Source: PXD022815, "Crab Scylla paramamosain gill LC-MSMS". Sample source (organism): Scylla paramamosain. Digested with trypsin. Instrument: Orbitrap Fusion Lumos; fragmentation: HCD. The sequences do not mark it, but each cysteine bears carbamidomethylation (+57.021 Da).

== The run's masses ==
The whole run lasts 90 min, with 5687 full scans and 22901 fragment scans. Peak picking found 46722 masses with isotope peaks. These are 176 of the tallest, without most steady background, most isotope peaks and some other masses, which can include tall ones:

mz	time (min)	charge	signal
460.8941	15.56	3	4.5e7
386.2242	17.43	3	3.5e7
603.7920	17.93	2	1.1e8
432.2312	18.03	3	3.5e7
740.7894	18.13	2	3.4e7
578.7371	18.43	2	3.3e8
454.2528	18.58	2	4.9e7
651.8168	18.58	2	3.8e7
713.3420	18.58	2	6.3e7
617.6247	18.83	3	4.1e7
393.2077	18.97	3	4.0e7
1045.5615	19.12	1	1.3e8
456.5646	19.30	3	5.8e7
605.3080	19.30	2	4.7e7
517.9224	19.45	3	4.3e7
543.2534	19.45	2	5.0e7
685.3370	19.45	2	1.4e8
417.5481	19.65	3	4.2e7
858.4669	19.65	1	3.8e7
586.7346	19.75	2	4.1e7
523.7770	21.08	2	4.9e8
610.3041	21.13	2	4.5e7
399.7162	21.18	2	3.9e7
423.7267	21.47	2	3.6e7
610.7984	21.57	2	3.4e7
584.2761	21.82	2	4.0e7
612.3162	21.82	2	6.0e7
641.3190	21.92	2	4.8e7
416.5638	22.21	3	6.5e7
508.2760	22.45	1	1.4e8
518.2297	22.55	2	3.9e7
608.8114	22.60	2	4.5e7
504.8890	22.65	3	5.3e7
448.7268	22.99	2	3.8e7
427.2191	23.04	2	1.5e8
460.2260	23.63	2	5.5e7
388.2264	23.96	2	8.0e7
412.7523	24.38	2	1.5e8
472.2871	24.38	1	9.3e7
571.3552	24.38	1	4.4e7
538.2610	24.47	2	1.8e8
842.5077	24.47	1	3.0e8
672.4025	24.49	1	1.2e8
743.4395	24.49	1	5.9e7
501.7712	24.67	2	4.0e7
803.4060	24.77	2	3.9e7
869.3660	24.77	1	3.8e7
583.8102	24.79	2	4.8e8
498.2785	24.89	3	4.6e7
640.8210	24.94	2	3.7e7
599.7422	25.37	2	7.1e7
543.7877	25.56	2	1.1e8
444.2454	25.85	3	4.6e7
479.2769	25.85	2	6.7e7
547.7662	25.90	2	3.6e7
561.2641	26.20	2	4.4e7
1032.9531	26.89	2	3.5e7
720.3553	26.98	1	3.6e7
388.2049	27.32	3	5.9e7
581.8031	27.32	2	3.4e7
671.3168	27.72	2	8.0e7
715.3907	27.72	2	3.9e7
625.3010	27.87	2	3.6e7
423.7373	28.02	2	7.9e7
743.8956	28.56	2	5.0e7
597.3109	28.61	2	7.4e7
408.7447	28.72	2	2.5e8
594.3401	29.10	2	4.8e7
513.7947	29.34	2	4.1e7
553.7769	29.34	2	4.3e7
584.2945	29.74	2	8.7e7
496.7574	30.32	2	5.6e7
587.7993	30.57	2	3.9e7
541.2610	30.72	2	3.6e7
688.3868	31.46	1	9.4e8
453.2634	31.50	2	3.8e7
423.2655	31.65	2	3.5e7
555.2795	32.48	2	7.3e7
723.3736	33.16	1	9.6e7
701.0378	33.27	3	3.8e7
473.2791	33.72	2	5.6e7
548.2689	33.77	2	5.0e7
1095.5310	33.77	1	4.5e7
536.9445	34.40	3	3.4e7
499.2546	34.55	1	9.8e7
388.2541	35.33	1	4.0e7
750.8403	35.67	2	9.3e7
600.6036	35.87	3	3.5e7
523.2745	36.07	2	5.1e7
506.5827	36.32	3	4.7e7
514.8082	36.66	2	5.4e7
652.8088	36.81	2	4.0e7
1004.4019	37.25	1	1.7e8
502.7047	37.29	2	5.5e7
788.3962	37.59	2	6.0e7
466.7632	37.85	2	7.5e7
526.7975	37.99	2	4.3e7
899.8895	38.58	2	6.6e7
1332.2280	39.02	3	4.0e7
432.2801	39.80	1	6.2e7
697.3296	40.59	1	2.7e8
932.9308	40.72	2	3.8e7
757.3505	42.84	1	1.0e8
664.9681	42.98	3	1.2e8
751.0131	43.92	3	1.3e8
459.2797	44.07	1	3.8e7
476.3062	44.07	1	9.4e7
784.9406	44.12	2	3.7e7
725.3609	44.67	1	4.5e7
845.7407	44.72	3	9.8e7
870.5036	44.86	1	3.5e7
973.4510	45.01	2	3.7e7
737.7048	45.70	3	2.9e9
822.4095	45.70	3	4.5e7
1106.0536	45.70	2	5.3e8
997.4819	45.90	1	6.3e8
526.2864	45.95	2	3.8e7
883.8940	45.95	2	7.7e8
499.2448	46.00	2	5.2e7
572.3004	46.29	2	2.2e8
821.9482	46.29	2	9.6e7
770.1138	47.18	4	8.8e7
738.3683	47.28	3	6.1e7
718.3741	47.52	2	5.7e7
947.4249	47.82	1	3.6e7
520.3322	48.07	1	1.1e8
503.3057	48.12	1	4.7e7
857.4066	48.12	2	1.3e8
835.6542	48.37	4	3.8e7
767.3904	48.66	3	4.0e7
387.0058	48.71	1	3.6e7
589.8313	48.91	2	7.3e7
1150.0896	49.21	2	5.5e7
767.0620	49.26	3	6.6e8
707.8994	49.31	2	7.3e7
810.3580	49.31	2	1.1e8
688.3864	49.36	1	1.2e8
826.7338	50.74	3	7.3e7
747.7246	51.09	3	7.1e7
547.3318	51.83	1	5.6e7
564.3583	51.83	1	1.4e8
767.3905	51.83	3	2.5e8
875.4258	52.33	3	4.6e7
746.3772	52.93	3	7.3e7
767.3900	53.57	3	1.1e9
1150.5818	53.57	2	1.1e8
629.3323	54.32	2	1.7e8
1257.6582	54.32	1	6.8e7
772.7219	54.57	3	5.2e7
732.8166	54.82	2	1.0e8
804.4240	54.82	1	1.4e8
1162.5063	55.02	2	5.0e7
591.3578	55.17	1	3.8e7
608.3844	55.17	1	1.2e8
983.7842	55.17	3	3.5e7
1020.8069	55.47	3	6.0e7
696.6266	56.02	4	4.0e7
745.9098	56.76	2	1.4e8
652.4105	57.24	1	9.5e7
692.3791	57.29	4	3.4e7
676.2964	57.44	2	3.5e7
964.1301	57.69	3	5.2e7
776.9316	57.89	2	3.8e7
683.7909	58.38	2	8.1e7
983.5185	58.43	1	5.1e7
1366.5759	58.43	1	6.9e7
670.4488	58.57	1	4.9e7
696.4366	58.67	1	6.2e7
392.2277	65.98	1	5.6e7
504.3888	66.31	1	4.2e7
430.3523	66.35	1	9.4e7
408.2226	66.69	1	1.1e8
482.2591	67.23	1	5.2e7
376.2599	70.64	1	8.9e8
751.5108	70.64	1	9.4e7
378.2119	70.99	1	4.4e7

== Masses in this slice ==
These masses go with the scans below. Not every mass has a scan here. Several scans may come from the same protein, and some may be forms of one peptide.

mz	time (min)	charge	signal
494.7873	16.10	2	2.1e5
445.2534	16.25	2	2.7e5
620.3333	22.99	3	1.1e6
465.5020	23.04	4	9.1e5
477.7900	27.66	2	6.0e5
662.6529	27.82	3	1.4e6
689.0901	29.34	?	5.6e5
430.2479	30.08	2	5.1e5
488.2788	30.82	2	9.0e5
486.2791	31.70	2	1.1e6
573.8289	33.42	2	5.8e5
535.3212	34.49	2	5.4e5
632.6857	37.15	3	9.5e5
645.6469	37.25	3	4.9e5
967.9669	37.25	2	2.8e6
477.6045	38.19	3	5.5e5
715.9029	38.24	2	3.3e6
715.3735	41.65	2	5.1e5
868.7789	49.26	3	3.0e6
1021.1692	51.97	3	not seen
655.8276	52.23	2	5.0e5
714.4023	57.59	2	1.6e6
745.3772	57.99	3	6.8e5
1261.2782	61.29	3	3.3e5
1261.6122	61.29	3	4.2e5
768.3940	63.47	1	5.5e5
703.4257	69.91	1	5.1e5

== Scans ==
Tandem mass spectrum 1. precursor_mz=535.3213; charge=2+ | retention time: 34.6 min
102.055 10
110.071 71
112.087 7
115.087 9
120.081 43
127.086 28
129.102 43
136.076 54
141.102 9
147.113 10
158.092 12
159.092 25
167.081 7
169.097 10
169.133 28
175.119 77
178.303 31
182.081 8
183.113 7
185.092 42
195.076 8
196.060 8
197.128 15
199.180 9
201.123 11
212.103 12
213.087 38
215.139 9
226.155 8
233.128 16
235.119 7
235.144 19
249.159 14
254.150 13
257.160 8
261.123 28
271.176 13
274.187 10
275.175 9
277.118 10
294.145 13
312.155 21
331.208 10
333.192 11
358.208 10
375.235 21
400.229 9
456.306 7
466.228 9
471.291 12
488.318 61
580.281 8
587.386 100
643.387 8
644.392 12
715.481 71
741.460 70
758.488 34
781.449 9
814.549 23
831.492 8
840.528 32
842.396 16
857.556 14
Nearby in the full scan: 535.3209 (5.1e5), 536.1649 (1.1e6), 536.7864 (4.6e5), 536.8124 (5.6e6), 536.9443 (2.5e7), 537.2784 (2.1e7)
Fragment assignments: y1+ +R (175.119), y2+ +V (274.187), y3+ +T (375.235), y4+ +I (488.318), y5+ +V (587.386), y6+ +K[+43.0058] (758.488), y7+ +V (857.556), b2+ +DP (213.087), b3+ +V (312.155), y1-NH3+ (158.092), y2-NH3+ (257.160), y3-NH3+ (358.208), y4-NH3+ (471.291), y6-NH3+ (741.460), y7-NH3+ (840.528), b2-H2O+ (195.076), b3-H2O+ (294.145), b4-NH3+ (466.228), b4-H2O++ (233.128), a2+ (185.092), internal-PV-CO (169.133), internal-TV-H2O (183.113), internal-PV (197.128), internal-TV (201.123), internal-IT (215.139), internal-VK[+43.0058] (271.176), immonium R-NH3 (112.087)
Peptide call: DPVK[+43.0058]VITVR
Est. probability: 90%
Source protein: Electron transfer flavoprotein subunit alpha (O3P69_000669, A0AAW0URM5)

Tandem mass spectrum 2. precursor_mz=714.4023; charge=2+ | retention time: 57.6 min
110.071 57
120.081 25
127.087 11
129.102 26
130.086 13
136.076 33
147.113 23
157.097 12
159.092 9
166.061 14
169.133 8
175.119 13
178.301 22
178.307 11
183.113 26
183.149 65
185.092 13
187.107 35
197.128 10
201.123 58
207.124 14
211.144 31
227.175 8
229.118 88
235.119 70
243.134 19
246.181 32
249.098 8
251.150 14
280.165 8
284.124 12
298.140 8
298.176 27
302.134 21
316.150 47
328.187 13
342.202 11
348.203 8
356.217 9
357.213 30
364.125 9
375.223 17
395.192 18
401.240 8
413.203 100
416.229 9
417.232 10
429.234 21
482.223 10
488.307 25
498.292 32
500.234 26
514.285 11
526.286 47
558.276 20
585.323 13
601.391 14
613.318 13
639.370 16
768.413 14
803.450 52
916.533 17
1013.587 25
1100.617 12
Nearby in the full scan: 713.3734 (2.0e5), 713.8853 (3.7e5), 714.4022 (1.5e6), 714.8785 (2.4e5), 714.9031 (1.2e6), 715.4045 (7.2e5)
Fragment assignments: y1+ +K (147.113), y2+ +V (246.181), y3+ +E (375.223), y4+ +I (488.307), y5+ +I (601.391), y7+ +SD (803.450), y8+ +I (916.533), y9+ +P (1013.587), y10+ +S (1100.617), b2+ +LD (229.118), b3+ +V (328.187), y1-H2O+ (129.102), y1-NH3+ (130.086), y3-H2O+ (357.213), y9-H2O++ (498.292), a2+ (201.123), internal-SPI-H2O (280.165), internal-DVS-H2O (284.124), internal-ISD-H2O (298.140), internal-SPI (298.176), internal-DVS (302.134), internal-ISD (316.150), internal-DII (342.202), internal-IIE (356.217), internal-PISD (413.203), internal-ISDI (429.234), internal-PISDI (526.286), internal-PISDII (639.370)
Peptide call: LDVSPISDIIEVK
Est. probability: 99%
Source protein: Electron transfer flavoprotein subunit alpha (O3P69_000669, A0AAW0URM5)

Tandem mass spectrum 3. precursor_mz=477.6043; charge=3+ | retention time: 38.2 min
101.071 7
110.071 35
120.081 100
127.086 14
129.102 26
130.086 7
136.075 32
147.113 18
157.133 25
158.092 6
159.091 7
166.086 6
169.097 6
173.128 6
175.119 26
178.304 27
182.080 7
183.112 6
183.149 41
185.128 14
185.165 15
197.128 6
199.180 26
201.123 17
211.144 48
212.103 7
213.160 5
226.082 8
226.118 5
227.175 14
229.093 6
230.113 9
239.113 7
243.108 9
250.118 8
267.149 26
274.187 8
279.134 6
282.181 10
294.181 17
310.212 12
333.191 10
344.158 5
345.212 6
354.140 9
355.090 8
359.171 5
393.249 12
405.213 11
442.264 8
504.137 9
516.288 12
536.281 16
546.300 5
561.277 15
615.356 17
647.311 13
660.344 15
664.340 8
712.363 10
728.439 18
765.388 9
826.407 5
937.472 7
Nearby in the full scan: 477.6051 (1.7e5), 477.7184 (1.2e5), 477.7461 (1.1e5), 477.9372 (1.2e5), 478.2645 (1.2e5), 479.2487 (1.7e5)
Fragment assignments: y1+ +K (147.113), y2+ +F (294.181), y4+ +NQ (536.281), y5+ +Q (664.340), y6+ +T (765.388), y8+ +TA (937.472), b2+ +LA (185.128), b3+ +P (282.181), y1-H2O+ (129.102), y1-NH3+ (130.086), y3-NH3+ (405.213), y5-NH3+ (647.311), a2+ (157.133), internal-PLV (310.212), internal-TQN (344.158), immonium Q (101.071), immonium F (120.081)
Peptide call: LAPLVTATQNQFK
Est. probability: 99%
Source protein: Electron transfer flavoprotein subunit alpha (O3P69_000669, A0AAW0URM5)

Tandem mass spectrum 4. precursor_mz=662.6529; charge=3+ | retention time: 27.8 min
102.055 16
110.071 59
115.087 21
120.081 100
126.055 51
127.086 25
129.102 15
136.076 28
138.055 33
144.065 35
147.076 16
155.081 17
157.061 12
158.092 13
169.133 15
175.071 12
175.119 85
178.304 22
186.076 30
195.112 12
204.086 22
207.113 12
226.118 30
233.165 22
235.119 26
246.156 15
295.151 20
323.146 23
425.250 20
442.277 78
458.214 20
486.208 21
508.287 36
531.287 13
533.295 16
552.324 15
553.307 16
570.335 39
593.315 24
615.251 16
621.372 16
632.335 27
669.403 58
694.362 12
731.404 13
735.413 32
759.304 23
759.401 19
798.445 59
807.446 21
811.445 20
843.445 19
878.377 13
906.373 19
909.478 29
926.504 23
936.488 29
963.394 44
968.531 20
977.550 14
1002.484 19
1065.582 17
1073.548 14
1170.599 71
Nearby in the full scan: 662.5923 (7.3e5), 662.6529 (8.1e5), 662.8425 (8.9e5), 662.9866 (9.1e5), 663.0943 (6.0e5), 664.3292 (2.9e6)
Fragment assignments: y1+ +R (175.119), y2+ +A (246.156), y4+ +PV (442.277), y5+ +Q (570.335), y6+ +V (669.403), y7+ +E (798.445), y8+ +Q (926.504), b4+ (323.146), b5+ +Y (486.208), b6+ +E (615.251), b8+ +SG (759.304), b9+ +F (906.373), b10+ +G (963.394), y4-NH3+ (425.250), y5-NH3+ (553.307), y8-NH3+ (909.478), a3+ (158.092), a4+ (295.151), a5+ (458.214), a9+ (878.377), internal-GP-CO (127.086), internal-GP (155.081), internal-PQ (226.118), immonium E (102.055), immonium H (110.071), immonium F (120.081), immonium Y (136.076)
Peptide call: GGAHYESGFGPQEVQPVAR
Est. probability: 99%
Source protein: Ferritin (O3P69_016922, A0AAW0TW38)

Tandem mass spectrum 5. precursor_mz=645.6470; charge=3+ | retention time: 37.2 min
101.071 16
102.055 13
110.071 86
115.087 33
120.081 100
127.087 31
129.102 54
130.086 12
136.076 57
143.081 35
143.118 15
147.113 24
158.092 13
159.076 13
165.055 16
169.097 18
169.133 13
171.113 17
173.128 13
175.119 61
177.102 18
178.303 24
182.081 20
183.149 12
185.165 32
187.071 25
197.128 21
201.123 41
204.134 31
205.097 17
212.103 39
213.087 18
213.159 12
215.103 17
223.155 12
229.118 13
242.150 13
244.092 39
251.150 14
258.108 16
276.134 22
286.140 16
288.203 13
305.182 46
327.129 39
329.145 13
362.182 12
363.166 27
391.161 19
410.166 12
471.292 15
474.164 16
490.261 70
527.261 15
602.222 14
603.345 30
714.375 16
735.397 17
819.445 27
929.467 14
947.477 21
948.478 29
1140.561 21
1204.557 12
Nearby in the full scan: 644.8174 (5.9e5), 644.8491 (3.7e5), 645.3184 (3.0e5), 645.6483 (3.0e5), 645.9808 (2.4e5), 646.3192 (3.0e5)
Fragment assignments: y1+ +K (147.113), y2+ +G (204.134), y3+ +T (305.182), y5+ +GQ (490.261), y6+ +I (603.345), y11+ (1204.557), b2+ +AA (143.081), b3+ +V (242.150), y1-H2O+ (129.102), y1-NH3+ (130.086), y7-NH3+ (714.375), y9-CH4SO+ (929.467), y11-CH4SO+ (1140.561), a2+ (115.087), internal-DAG (244.092), internal-AGF (276.134), internal-AVD (286.140), internal-PND (327.129), internal-DAGF (391.161), internal-PNDM[+15.9949] (474.164), internal-PNDM[+15.9949]Q (602.222), immonium Q (101.071), immonium F (120.081)
Peptide call: AAVDAGFVPNDM[+15.9949]QIGQTGK
Est. probability: 90%
Source protein: Electron transfer flavoprotein subunit alpha (O3P69_000669, A0AAW0URM5)

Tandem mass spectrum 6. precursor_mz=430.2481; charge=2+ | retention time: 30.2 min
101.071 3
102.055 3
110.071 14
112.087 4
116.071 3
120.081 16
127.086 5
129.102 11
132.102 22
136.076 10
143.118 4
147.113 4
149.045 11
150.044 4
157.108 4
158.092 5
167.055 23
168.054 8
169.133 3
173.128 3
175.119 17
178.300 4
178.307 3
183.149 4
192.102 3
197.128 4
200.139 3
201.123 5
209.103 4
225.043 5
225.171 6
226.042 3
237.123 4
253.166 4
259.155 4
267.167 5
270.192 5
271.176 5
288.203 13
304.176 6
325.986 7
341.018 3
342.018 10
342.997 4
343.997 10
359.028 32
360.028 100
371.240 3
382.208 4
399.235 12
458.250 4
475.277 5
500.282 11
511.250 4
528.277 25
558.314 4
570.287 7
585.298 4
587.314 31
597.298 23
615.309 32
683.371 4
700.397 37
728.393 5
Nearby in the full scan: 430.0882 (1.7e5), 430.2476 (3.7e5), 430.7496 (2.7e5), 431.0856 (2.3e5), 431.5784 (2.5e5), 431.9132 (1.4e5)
Fragment assignments: y1+ +L (132.102), b2+ +RI (270.192), b3+ +E (399.235), b4+ +E (528.277), b5+ +S (615.309), b6+ +L (728.393), b2-NH3+ (253.166), b3-NH3+ (382.208), b4-NH3+ (511.250), b5-H2O+ (597.298), a3+ (371.240), a4+ (500.282), a5+ (587.314), a6+ (700.397), immonium E (102.055), immonium R-NH3 (112.087)
Peptide call: RIEESLL
Est. probability: 98%
Source protein: Phosphate/phosphite/phosphonate ABC transporter substrate-binding protein (O3P69_000063, A0AAW0UVZ1)

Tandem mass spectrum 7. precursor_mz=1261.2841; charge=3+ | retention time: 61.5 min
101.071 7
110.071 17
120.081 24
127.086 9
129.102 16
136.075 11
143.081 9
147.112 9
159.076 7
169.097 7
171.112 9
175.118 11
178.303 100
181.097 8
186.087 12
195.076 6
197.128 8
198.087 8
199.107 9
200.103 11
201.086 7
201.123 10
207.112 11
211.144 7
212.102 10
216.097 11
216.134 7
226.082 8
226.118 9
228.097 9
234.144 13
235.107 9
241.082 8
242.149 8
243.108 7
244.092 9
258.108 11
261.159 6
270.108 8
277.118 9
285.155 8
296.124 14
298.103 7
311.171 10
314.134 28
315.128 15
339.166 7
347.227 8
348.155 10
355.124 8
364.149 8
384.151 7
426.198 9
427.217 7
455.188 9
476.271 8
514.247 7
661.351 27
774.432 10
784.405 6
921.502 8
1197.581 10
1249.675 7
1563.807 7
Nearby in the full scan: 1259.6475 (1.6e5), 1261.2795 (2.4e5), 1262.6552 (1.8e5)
Fragment assignments: y1+ +K (147.112), y2+ +S (234.144), y3+ +L (347.227), y4+ +E (476.271), y6+ +GQ (661.351), y7+ +L (774.432), y8+ +F (921.502), y11+ +LSQ (1249.675), b2+ +GT (159.076), y1-H2O+ (129.102), y2-H2O+ (216.134), b3-H2O+ (228.097), immonium Q (101.071), immonium F (120.081)
Peptide call: GTSFEAASVEGGSAAQENVAAGNLPTDLSQFLGQELSK as its M+1 isotope
Est. probability: 55%
Source protein: Electron transfer flavoprotein subunit alpha (O3P69_000669, A0AAW0URM5), if the peptide is right

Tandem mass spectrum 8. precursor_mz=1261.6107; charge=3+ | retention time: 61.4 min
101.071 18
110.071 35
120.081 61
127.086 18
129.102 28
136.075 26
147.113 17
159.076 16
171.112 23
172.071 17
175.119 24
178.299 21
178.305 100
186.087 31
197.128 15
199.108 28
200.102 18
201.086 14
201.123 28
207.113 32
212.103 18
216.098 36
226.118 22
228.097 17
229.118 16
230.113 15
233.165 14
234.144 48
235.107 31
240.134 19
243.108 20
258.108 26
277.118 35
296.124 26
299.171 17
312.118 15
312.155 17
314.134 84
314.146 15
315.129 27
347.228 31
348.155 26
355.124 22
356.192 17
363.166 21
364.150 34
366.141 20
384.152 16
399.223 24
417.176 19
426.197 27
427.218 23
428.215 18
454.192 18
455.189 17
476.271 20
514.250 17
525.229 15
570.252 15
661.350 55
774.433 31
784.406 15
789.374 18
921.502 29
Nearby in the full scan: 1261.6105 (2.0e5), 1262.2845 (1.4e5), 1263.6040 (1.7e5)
Fragment assignments: y1+ +K (147.113), y2+ +S (234.144), y3+ +L (347.228), y4+ +E (476.271), y6+ +GQ (661.350), y7+ +L (774.433), y8+ +F (921.502), b2+ +GT (159.076), y1-H2O+ (129.102), b3-H2O+ (228.097), immonium Q (101.071), immonium F (120.081)
Peptide call: GTSFEAASVEGGSAAQENVAAGNLPTDLSQFLGQELSK as its M+2 isotope
Est. probability: 55%
Source protein: Electron transfer flavoprotein subunit alpha (O3P69_000669, A0AAW0URM5), if the peptide is right

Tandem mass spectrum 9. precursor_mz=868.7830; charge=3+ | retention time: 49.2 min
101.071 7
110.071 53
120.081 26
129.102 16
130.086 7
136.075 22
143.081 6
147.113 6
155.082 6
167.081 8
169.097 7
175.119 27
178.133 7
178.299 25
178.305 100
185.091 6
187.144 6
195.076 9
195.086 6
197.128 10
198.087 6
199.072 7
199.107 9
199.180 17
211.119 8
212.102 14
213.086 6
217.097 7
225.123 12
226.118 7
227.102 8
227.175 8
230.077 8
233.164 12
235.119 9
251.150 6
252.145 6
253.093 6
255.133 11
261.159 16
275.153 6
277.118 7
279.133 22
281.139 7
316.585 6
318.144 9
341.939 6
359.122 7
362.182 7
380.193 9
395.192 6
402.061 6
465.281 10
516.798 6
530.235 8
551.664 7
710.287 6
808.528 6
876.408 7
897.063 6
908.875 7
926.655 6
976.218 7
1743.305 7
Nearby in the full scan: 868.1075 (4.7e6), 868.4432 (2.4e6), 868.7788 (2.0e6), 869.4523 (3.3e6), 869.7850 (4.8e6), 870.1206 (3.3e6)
Fragment assignments: none
Peptide call: no peptide assigned

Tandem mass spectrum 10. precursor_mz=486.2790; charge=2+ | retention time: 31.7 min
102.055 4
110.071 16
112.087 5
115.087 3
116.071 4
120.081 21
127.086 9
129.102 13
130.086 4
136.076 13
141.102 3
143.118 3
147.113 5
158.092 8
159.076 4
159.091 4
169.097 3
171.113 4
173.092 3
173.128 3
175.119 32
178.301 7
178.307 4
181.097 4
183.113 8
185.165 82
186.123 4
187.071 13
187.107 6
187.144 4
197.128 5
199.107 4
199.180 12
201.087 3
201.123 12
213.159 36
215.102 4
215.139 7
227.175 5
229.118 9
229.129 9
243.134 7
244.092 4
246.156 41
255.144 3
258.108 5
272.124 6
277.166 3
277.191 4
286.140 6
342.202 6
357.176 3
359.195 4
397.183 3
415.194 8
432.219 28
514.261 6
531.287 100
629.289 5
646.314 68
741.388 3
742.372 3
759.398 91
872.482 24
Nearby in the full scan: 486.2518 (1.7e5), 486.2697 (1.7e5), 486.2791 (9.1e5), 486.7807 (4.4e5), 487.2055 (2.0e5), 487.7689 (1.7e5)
Fragment assignments: y1+ +R (175.119), y2+ +A (246.156), y4+ +GE (432.219), y5+ +V (531.287), y6+ +D (646.314), y7+ +L (759.398), y8+ +L (872.482), b2+ +VL (213.159), y1-NH3+ (158.092), y2-NH3+ (229.129), y4-NH3+ (415.194), y5-NH3+ (514.261), y6-NH3+ (629.289), y7-H2O+ (741.388), y7-NH3+ (742.372), a2+ (185.165), internal-GE-CO (159.076), internal-EA-CO (173.092), internal-GE (187.071), internal-DV-CO (187.107), internal-LL-CO (199.180), internal-EA (201.087), internal-LD-CO (201.123), internal-DV (215.102), internal-LL (227.175), internal-LD (229.118), internal-GEA (258.108), internal-DVG (272.124), internal-VGE (286.140), internal-LLD (342.202), internal-VGEA (357.176), immonium E (102.055), immonium R-NH3 (112.087)
Peptide call: VLLDVGEAR
Est. probability: 99%
Source protein: Beta-lactamase-like protein 2 homolog (O3P69_017942, A0AAW0THL3)

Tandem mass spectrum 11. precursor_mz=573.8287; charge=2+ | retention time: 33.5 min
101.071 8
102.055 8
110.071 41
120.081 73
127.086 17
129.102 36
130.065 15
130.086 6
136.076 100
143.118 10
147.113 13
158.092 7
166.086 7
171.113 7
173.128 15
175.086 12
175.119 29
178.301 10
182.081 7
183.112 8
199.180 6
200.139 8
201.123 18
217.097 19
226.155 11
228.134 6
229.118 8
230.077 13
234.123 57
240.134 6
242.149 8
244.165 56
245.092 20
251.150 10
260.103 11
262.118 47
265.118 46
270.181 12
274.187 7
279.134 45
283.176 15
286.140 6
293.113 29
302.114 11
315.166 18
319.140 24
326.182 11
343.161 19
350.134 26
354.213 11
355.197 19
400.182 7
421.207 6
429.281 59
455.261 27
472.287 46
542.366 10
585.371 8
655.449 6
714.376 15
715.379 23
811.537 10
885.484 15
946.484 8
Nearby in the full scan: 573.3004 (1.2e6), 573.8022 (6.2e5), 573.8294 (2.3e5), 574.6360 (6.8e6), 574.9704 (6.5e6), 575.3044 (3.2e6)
Fragment assignments: y1+ +K (147.113), y4+ +PGK[+43.0058] (472.287), y5+ +L (585.371), b2+ +YE (293.113), b3+ +G (350.134), y1-H2O+ (129.102), y1-NH3+ (130.086), y4-NH3+ (455.261), a2+ (265.118), internal-GVI (270.181), internal-EGV (286.140), internal-PGK[+43.0058] (326.182), immonium E (102.055), immonium Y (136.076)
Peptide call: YEGVILPGK[+43.0058]K
Est. probability: 90%
Source protein: Large ribosomal subunit protein uL5 (O3P69_017626, A0AAW0TYL4)

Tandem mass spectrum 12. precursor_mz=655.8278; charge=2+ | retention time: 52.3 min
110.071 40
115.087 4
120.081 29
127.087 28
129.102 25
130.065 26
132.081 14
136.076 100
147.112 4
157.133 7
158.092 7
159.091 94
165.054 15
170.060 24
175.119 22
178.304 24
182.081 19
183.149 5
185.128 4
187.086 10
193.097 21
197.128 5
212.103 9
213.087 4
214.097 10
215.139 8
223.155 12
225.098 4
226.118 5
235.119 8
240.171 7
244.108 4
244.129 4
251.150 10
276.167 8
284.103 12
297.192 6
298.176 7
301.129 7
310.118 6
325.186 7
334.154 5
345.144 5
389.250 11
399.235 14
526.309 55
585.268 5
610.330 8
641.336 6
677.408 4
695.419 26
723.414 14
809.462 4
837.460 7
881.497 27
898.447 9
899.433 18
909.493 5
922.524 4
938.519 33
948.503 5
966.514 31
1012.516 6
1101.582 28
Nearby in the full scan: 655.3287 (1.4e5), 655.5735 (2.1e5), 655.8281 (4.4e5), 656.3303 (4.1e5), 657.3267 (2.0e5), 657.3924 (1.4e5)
Fragment assignments: y1+ +Y (182.081), y2+ +Y (345.144), b3+ +ELR (399.235), b6+ +PGG (610.330), b7+ +L (723.414), b8+ +W (909.493), b9+ +G (966.514), b9-H2O+ (948.503), a2+ (215.139), a7+ (695.419), a8+ (881.497), a9+ (938.519), internal-PGG (212.103), internal-PGGL (325.186), immonium Y (136.076), immonium W (159.091)
Peptide call: ELRPGGLWGYY
Est. probability: 85%
Source protein: Hyaluronidase (O3P69_016102, A0AAW0TBH8)

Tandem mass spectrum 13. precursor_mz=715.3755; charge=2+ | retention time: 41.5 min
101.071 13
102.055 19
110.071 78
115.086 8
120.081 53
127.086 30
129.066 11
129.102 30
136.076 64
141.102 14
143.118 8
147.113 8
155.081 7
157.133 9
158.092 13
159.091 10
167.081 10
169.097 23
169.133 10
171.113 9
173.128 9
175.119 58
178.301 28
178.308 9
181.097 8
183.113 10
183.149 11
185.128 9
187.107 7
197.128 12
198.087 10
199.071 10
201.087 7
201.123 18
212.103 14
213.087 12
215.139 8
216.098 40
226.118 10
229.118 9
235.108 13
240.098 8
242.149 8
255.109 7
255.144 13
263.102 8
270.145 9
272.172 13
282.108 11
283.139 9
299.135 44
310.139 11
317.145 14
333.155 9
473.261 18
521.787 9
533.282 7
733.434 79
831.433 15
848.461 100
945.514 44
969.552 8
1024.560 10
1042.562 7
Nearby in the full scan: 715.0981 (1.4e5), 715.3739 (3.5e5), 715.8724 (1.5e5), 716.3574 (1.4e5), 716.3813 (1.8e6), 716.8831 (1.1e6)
Fragment assignments: y1+ +R (175.119), y6+ (733.434), y7+ +N[+0.9840] (848.461), y8+ +P (945.514), y8++ (473.261), y9+ +P (1042.562), y9++ (521.787), b2+ +TN (216.098), b3+ +T (317.145), y1-NH3+ (158.092), y7-NH3+ (831.433), b2-H2O+ (198.087), b2-NH3+ (199.071), b3-H2O+ (299.135), internal-AP-CO (141.102), internal-AP (169.097), internal-PN[+0.9840] (213.087), internal-QI (242.149), internal-TAP (270.145), internal-PPN[+0.9840] (310.139), internal-GFQ (333.155), immonium Q (101.071), immonium F (120.081)
Peptide call: TNTAPPN[+0.9840]GFQILR
Est. probability: 99%
Source protein: CLIP domain-containing serine protease (PPAF-1, A0A139ZSY5)

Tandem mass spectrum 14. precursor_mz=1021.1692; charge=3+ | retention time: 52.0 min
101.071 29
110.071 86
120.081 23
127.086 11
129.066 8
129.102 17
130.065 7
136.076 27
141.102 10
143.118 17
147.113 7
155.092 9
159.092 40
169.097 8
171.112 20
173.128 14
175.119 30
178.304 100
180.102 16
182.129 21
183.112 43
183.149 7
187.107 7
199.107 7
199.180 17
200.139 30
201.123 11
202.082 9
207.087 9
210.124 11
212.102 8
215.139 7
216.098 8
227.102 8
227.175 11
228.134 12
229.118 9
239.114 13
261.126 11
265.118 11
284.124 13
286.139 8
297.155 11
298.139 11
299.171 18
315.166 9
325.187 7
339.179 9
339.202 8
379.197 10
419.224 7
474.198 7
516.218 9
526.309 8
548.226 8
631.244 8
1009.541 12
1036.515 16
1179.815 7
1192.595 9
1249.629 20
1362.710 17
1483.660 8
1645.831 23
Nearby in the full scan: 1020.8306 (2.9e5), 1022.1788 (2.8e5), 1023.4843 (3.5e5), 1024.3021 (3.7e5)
Fragment assignments: none
Peptide call: no peptide assigned

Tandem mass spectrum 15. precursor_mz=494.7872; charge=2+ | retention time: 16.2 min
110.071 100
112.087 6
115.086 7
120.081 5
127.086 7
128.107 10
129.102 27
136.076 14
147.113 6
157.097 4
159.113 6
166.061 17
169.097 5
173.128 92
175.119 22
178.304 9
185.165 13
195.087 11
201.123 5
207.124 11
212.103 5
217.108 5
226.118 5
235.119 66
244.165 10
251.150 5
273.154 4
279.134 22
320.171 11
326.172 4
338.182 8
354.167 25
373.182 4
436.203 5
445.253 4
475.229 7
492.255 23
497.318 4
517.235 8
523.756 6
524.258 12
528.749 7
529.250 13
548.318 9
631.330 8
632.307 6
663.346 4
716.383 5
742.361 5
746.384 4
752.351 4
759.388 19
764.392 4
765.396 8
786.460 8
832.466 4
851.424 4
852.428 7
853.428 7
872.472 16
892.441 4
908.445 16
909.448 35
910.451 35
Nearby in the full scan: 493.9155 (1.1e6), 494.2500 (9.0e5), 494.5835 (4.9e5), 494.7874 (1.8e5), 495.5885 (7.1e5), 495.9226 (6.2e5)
Fragment assignments: y1+ +R (175.119), y2+ +Y (338.182), y4+ +PG (492.255), y7++ +LQR (445.253), b4+ (497.318), y2-H2O+ (320.171), y4-NH3+ (475.229), y5-NH3+ (631.330), y6-NH3+ (759.388), y7-NH3+ (872.472), a2+ (185.165), immonium R-NH3 (112.087), immonium Y (136.076)
Peptide call: VLQRPGYR
Est. probability: 98%
Source protein: Large ribosomal subunit protein uL5 (O3P69_017626, A0AAW0TYL4)

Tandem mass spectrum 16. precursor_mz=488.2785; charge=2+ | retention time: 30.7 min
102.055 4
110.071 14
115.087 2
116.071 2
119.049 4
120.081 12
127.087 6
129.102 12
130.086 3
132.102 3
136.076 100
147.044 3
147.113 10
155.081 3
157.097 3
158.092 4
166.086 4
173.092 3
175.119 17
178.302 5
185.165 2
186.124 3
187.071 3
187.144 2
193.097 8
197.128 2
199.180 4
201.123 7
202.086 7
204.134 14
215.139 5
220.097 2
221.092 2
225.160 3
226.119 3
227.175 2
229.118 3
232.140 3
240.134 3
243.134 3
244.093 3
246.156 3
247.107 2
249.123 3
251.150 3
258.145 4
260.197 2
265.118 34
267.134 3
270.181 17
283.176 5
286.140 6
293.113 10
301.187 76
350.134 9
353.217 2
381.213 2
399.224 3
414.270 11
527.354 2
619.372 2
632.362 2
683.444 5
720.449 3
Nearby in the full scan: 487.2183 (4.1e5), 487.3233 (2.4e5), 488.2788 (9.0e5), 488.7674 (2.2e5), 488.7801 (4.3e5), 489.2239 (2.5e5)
Against scan 11, this peptide measures about 171.10 Da lighter. The peaks in common include scan 11's b2+, b3+ and y1+. Shifted by that mass: scan 11's y4+ to 301.187 (y3+ here), y5+ to 414.270 (y4+ here).
Fragment assignments: y1+ +K (147.113), y2+ +G (204.134), y3+ +P (301.187), y4+ +L (414.270), y5+ +I (527.354), y7+ +GV (683.444), b2+ +YE (293.113), b3+ +G (350.134), y1-H2O+ (129.102), y1-NH3+ (130.086), y2-H2O+ (186.124), y3-H2O+ (283.176), a2+ (265.118), internal-PG-CO (127.087), internal-PG (155.081), internal-GV (157.097), internal-EG (187.071), internal-IL-CO (199.180), internal-IL (227.175), internal-GVI (270.181), internal-EGV (286.140), internal-EGVI (399.224), immonium E (102.055), immonium Y (136.076)
Peptide call: YEGVILPGK
Est. probability: 99%
Source protein: Large ribosomal subunit protein uL5 (O3P69_017626, A0AAW0TYL4)

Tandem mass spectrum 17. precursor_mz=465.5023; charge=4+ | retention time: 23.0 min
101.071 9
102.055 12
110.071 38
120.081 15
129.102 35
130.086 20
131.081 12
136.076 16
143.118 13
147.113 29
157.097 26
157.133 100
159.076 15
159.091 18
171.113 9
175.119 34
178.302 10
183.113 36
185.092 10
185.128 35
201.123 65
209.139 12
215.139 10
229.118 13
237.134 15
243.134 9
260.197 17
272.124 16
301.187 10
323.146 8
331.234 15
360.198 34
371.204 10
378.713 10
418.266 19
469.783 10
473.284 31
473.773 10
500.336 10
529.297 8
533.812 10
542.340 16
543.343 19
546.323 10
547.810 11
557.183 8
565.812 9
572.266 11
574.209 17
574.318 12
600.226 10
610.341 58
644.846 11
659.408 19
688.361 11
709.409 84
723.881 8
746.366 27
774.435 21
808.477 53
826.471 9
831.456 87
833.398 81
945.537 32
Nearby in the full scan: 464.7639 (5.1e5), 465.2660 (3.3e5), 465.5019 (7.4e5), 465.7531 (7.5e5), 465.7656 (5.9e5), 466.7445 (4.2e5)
Fragment assignments: y1+ +R (175.119), y3+ +GQ (360.198), y4+ +L (473.284), y5+ +H (610.341), y6+ +V (709.409), y7+ +V (808.477), y8+ +H (945.537), y10++ +GQ (565.812), y12++ +GT (644.846), y13++ +S (688.361), y14++ +A (723.881), b2+ +AL (185.128), a2+ (157.133), internal-GQH (323.146), immonium Q (101.071), immonium E (102.055), immonium H (110.071)
Peptide call: ALEVASGTGQHVVHLGQR
Est. probability: 99%
Source protein: Methyltransferase-like 26 (O3P69_004800, A0AAW0UB60)

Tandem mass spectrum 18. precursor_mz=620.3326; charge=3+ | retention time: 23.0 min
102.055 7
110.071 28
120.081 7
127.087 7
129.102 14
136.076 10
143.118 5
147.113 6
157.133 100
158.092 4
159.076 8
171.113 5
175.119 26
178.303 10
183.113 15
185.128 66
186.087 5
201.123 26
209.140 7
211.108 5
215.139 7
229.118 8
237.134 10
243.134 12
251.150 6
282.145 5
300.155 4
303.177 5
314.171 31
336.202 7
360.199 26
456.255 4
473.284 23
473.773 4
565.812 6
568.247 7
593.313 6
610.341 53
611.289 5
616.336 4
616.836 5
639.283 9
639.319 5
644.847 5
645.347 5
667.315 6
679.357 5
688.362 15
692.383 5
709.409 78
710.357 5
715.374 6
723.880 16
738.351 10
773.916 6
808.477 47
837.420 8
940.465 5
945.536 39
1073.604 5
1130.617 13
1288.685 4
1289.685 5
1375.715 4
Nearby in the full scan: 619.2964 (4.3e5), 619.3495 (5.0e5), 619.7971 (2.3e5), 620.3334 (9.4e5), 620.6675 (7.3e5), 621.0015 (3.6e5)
Same neutral mass as scan 17, at another charge and at about the same time. Recurring here: that scan's y5+, y6+, y7+, y8+, y10++, y12++, y13++ and y14++.
Fragment assignments: y1+ +R (175.119), y2+ +Q (303.177), y3+ +G (360.199), y4+ +L (473.284), y5+ +H (610.341), y6+ +V (709.409), y7+ +V (808.477), y8+ +H (945.536), y9+ +Q (1073.604), y10+ +G (1130.617), y10++ (565.812), y11++ +T (616.336), y12+ +G (1288.685), y12++ (644.847), y13+ +S (1375.715), y13++ (688.362), y14++ +A (723.880), b2+ +AL (185.128), b3+ +E (314.171), y1-NH3+ (158.092), y4-NH3+ (456.255), y5-NH3+ (593.313), y6-NH3+ (692.383), y13-H2O++ (679.357), y14-NH3++ (715.374), a2+ (157.133), internal-VA-CO (143.118), internal-AS (159.076), internal-VA (171.113), internal-GQ (186.087), internal-EV-CO (201.123), internal-HV-CO (209.140), internal-EV-H2O (211.108), internal-LE-CO (215.139), internal-EV (229.118), internal-HV (237.134), internal-LE (243.134), internal-HL (251.150), internal-EVA-H2O (282.145), internal-EVA (300.155), internal-HVV (336.202), immonium E (102.055), immonium H (110.071), y11++ iso1 (616.836), y12++ iso1 (645.347), y12+ iso1 (1289.685)
Peptide call: ALEVASGTGQHVVHLGQR
Est. probability: 99%
Source protein: Methyltransferase-like 26 (O3P69_004800, A0AAW0UB60)

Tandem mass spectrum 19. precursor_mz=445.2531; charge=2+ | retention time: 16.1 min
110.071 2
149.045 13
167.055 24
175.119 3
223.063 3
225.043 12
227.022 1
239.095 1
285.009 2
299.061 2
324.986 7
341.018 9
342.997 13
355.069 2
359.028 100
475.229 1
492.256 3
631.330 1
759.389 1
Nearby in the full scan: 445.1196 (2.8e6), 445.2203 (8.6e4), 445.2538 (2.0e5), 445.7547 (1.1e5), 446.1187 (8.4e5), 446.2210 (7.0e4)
Fragment assignments: y1+ +R (175.119), y4+ +PGY (492.256), y4-NH3+ (475.229), y5-NH3+ (631.330), y6-NH3+ (759.389)
Peptide call: LQRPGYR
Est. probability: 70%
Source protein: Large ribosomal subunit protein uL5 (O3P69_017626, A0AAW0TYL4), if the peptide is right

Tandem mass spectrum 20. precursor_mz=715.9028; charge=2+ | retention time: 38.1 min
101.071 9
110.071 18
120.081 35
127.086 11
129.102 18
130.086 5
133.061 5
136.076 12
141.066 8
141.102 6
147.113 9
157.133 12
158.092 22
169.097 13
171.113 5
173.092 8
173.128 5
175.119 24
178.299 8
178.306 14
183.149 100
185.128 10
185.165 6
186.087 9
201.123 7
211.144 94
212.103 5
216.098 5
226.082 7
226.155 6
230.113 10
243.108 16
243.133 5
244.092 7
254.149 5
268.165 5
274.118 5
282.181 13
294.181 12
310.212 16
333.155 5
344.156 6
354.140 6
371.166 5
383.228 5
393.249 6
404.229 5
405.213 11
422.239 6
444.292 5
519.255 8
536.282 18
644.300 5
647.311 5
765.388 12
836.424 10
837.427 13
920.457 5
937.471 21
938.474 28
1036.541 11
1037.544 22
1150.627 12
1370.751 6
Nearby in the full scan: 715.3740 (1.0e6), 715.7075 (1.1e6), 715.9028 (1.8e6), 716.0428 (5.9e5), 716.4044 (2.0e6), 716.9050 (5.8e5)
Same neutral mass as scan 3, at another charge and at about the same time. Recurring here: that scan's b2+, b3+, y1+, y2+, y4+, y6+ and y8+.
Fragment assignments: y1+ +K (147.113), y2+ +F (294.181), y3+ +Q (422.239), y4+ +N (536.282), y6+ +TQ (765.388), y7+ +A (836.424), y8+ +T (937.471), y9+ +V (1036.541), b2+ +LA (185.128), b3+ +P (282.181), y1-H2O+ (129.102), y1-NH3+ (130.086), y3-H2O+ (404.229), y3-NH3+ (405.213), y4-NH3+ (519.255), y5-NH3+ (647.311), a2+ (157.133), internal-PLV (310.212), internal-TQN (344.156), internal-QNQ (371.166), immonium Q (101.071), immonium F (120.081)
Peptide call: LAPLVTATQNQFK
Est. probability: 99%
Source protein: Electron transfer flavoprotein subunit alpha (O3P69_000669, A0AAW0URM5)

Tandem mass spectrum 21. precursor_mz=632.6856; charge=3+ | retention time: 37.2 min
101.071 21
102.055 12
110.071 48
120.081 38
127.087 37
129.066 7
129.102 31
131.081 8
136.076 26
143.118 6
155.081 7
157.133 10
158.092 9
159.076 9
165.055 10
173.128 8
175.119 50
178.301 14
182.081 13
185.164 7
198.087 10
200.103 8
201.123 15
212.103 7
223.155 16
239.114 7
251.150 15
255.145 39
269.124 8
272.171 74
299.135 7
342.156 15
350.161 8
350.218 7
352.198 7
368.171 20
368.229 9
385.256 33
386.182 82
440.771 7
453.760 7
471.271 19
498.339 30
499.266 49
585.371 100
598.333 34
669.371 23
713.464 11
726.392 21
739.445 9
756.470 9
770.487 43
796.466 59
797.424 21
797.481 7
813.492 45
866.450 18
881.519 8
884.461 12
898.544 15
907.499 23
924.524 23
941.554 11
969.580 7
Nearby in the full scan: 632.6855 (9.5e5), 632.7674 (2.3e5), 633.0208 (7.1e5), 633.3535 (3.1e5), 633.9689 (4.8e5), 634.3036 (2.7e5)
Fragment assignments: y1+ +R (175.119), y2+ +P (272.171), y3+ +L (385.256), y4+ +L (498.339), y5+ +S (585.371), y6+ +K[+43.0058] (756.470), y7+ +G (813.492), y8+ +Q (941.554), b3+ +FTH (386.182), b4+ +I (499.266), b5+ +V (598.333), b6+ +A (669.371), b7+ +G (726.392), b8+ +A (797.424), b9+ +S (884.461), y1-NH3+ (158.092), y2-NH3+ (255.145), y3-NH3+ (368.229), y6-NH3+ (739.445), y7-NH3+ (796.466), y8-NH3+ (924.524), b3-H2O+ (368.171), b9-H2O+ (866.450), a4+ (471.271), internal-AG (129.066), internal-AS-CO (131.081), internal-AS (159.076), internal-SL-CO (173.128), internal-AQ (200.103), internal-SL (201.123), internal-HI-CO (223.155), internal-TH (239.114), internal-HI (251.150), internal-HIV (350.218), internal-THI (352.198), immonium Q (101.071), immonium H (110.071), immonium F (120.081)
Peptide call: FTHIVAGASAQGK[+43.0058]SLLPR
Est. probability: 90%
Source protein: Electron transfer flavoprotein subunit alpha (O3P69_000669, A0AAW0URM5)

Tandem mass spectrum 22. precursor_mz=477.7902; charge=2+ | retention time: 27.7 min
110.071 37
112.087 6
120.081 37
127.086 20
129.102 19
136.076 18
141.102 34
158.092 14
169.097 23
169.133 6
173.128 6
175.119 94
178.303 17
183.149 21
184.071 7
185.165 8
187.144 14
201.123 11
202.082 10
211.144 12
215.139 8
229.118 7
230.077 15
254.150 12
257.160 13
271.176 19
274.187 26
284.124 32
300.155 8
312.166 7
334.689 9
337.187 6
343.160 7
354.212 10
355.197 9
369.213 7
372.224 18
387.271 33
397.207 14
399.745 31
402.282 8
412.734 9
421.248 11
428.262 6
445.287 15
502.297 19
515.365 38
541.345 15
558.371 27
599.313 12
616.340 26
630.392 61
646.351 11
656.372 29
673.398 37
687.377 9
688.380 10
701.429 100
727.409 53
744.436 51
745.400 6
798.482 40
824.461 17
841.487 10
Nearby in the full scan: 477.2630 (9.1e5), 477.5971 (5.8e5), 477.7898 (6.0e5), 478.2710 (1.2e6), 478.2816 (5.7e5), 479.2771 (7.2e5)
Fragment assignments: y1+ +R (175.119), y3+ +VK[+43.0058] (445.287), y4+ +L (558.371), y5+ +D (673.398), y6+ +A (744.436), y7+ +P (841.487), y7++ (421.248), b2+ +LP (211.144), b4+ +AD (397.207), y1-NH3+ (158.092), y3-NH3+ (428.262), y4-NH3+ (541.345), y4-NH3++ (271.176), y5-NH3+ (656.372), y6-NH3+ (727.409), y7-NH3+ (824.461), y7-NH3++ (412.734), a2+ (183.149), a4+ (369.213), internal-PAD (284.124), internal-ADL (300.155), immonium R-NH3 (112.087)
Peptide call: LPADLVK[+43.0058]R
Est. probability: 85%
Source protein: Phosphate/phosphite/phosphonate ABC transporter substrate-binding protein (O3P69_000063, A0AAW0UVZ1)

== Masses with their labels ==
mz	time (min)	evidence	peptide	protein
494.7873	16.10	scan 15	VLQRPGYR	Large ribosomal subunit protein uL5 (A0AAW0TYL4)
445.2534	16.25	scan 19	LQRPGYR (uncertain)	Large ribosomal subunit protein uL5 (A0AAW0TYL4), if the peptide is right
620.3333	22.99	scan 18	ALEVASGTGQHVVHLGQR	Methyltransferase-like 26 (A0AAW0UB60)
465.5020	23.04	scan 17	ALEVASGTGQHVVHLGQR	Methyltransferase-like 26 (A0AAW0UB60)
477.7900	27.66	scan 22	LPADLVK[+43.0058]R	Phosphate/phosphite/phosphonate ABC transporter substrate-binding protein (A0AAW0UVZ1)
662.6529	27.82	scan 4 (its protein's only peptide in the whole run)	GGAHYESGFGPQEVQPVAR	Ferritin (A0AAW0TW38) (rests on one peptide)
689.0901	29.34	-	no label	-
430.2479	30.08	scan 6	RIEESLL	Phosphate/phosphite/phosphonate ABC transporter substrate-binding protein (A0AAW0UVZ1)
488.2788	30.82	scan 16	YEGVILPGK	Large ribosomal subunit protein uL5 (A0AAW0TYL4)
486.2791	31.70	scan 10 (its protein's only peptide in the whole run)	VLLDVGEAR	Beta-lactamase-like protein 2 homolog (A0AAW0THL3) (rests on one peptide)
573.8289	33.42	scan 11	YEGVILPGK[+43.0058]K	Large ribosomal subunit protein uL5 (A0AAW0TYL4)
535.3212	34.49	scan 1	DPVK[+43.0058]VITVR	Electron transfer flavoprotein subunit alpha (A0AAW0URM5)
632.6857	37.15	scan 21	FTHIVAGASAQGK[+43.0058]SLLPR	Electron transfer flavoprotein subunit alpha (A0AAW0URM5)
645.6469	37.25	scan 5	AAVDAGFVPNDM[+15.9949]QIGQTGK	Electron transfer flavoprotein subunit alpha (A0AAW0URM5)
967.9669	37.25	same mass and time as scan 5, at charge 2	AAVDAGFVPNDM[+15.9949]QIGQTGK	Electron transfer flavoprotein subunit alpha (A0AAW0URM5)
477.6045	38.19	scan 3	LAPLVTATQNQFK	Electron transfer flavoprotein subunit alpha (A0AAW0URM5)
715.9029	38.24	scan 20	LAPLVTATQNQFK	Electron transfer flavoprotein subunit alpha (A0AAW0URM5)
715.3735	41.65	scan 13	TNTAPPN[+0.9840]GFQILR	PPAF-1
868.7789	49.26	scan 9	no label	-
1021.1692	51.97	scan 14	no label	-
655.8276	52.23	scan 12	ELRPGGLWGYY	Hyaluronidase (A0AAW0TBH8)
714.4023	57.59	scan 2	LDVSPISDIIEVK	Electron transfer flavoprotein subunit alpha (A0AAW0URM5)
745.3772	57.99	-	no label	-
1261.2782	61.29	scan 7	GTSFEAASVEGGSAAQENVAAGNLPTDLSQFLGQELSK as its M+1 isotope (uncertain)	Electron transfer flavoprotein subunit alpha (A0AAW0URM5), if the peptide is right
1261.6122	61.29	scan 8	GTSFEAASVEGGSAAQENVAAGNLPTDLSQFLGQELSK as its M+2 isotope (uncertain)	Electron transfer flavoprotein subunit alpha (A0AAW0URM5), if the peptide is right
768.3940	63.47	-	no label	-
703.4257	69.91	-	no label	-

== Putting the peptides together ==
- Scans 1, 2, 3, 5, 20 and 21: 5 peptides of Electron transfer flavoprotein subunit alpha (O3P69_000669, A0AAW0URM5). These scans cover residues 92-122, 127-139, 161-169 and 251-269 of its 331 residues. Scans 7 and 8 may belong here too.
- Scans 6 and 22: 2 peptides of Phosphate/phosphite/phosphonate ABC transporter substrate-binding protein (O3P69_000063, A0AAW0UVZ1). These scans cover residues 258-271 of its 319 residues.
- Scans 11, 15 and 16: 3 peptides of Large ribosomal subunit protein uL5 (O3P69_017626, A0AAW0TYL4). These scans cover residues 131-138 and 168-177 of its 178 residues. Scan 19 may belong here too.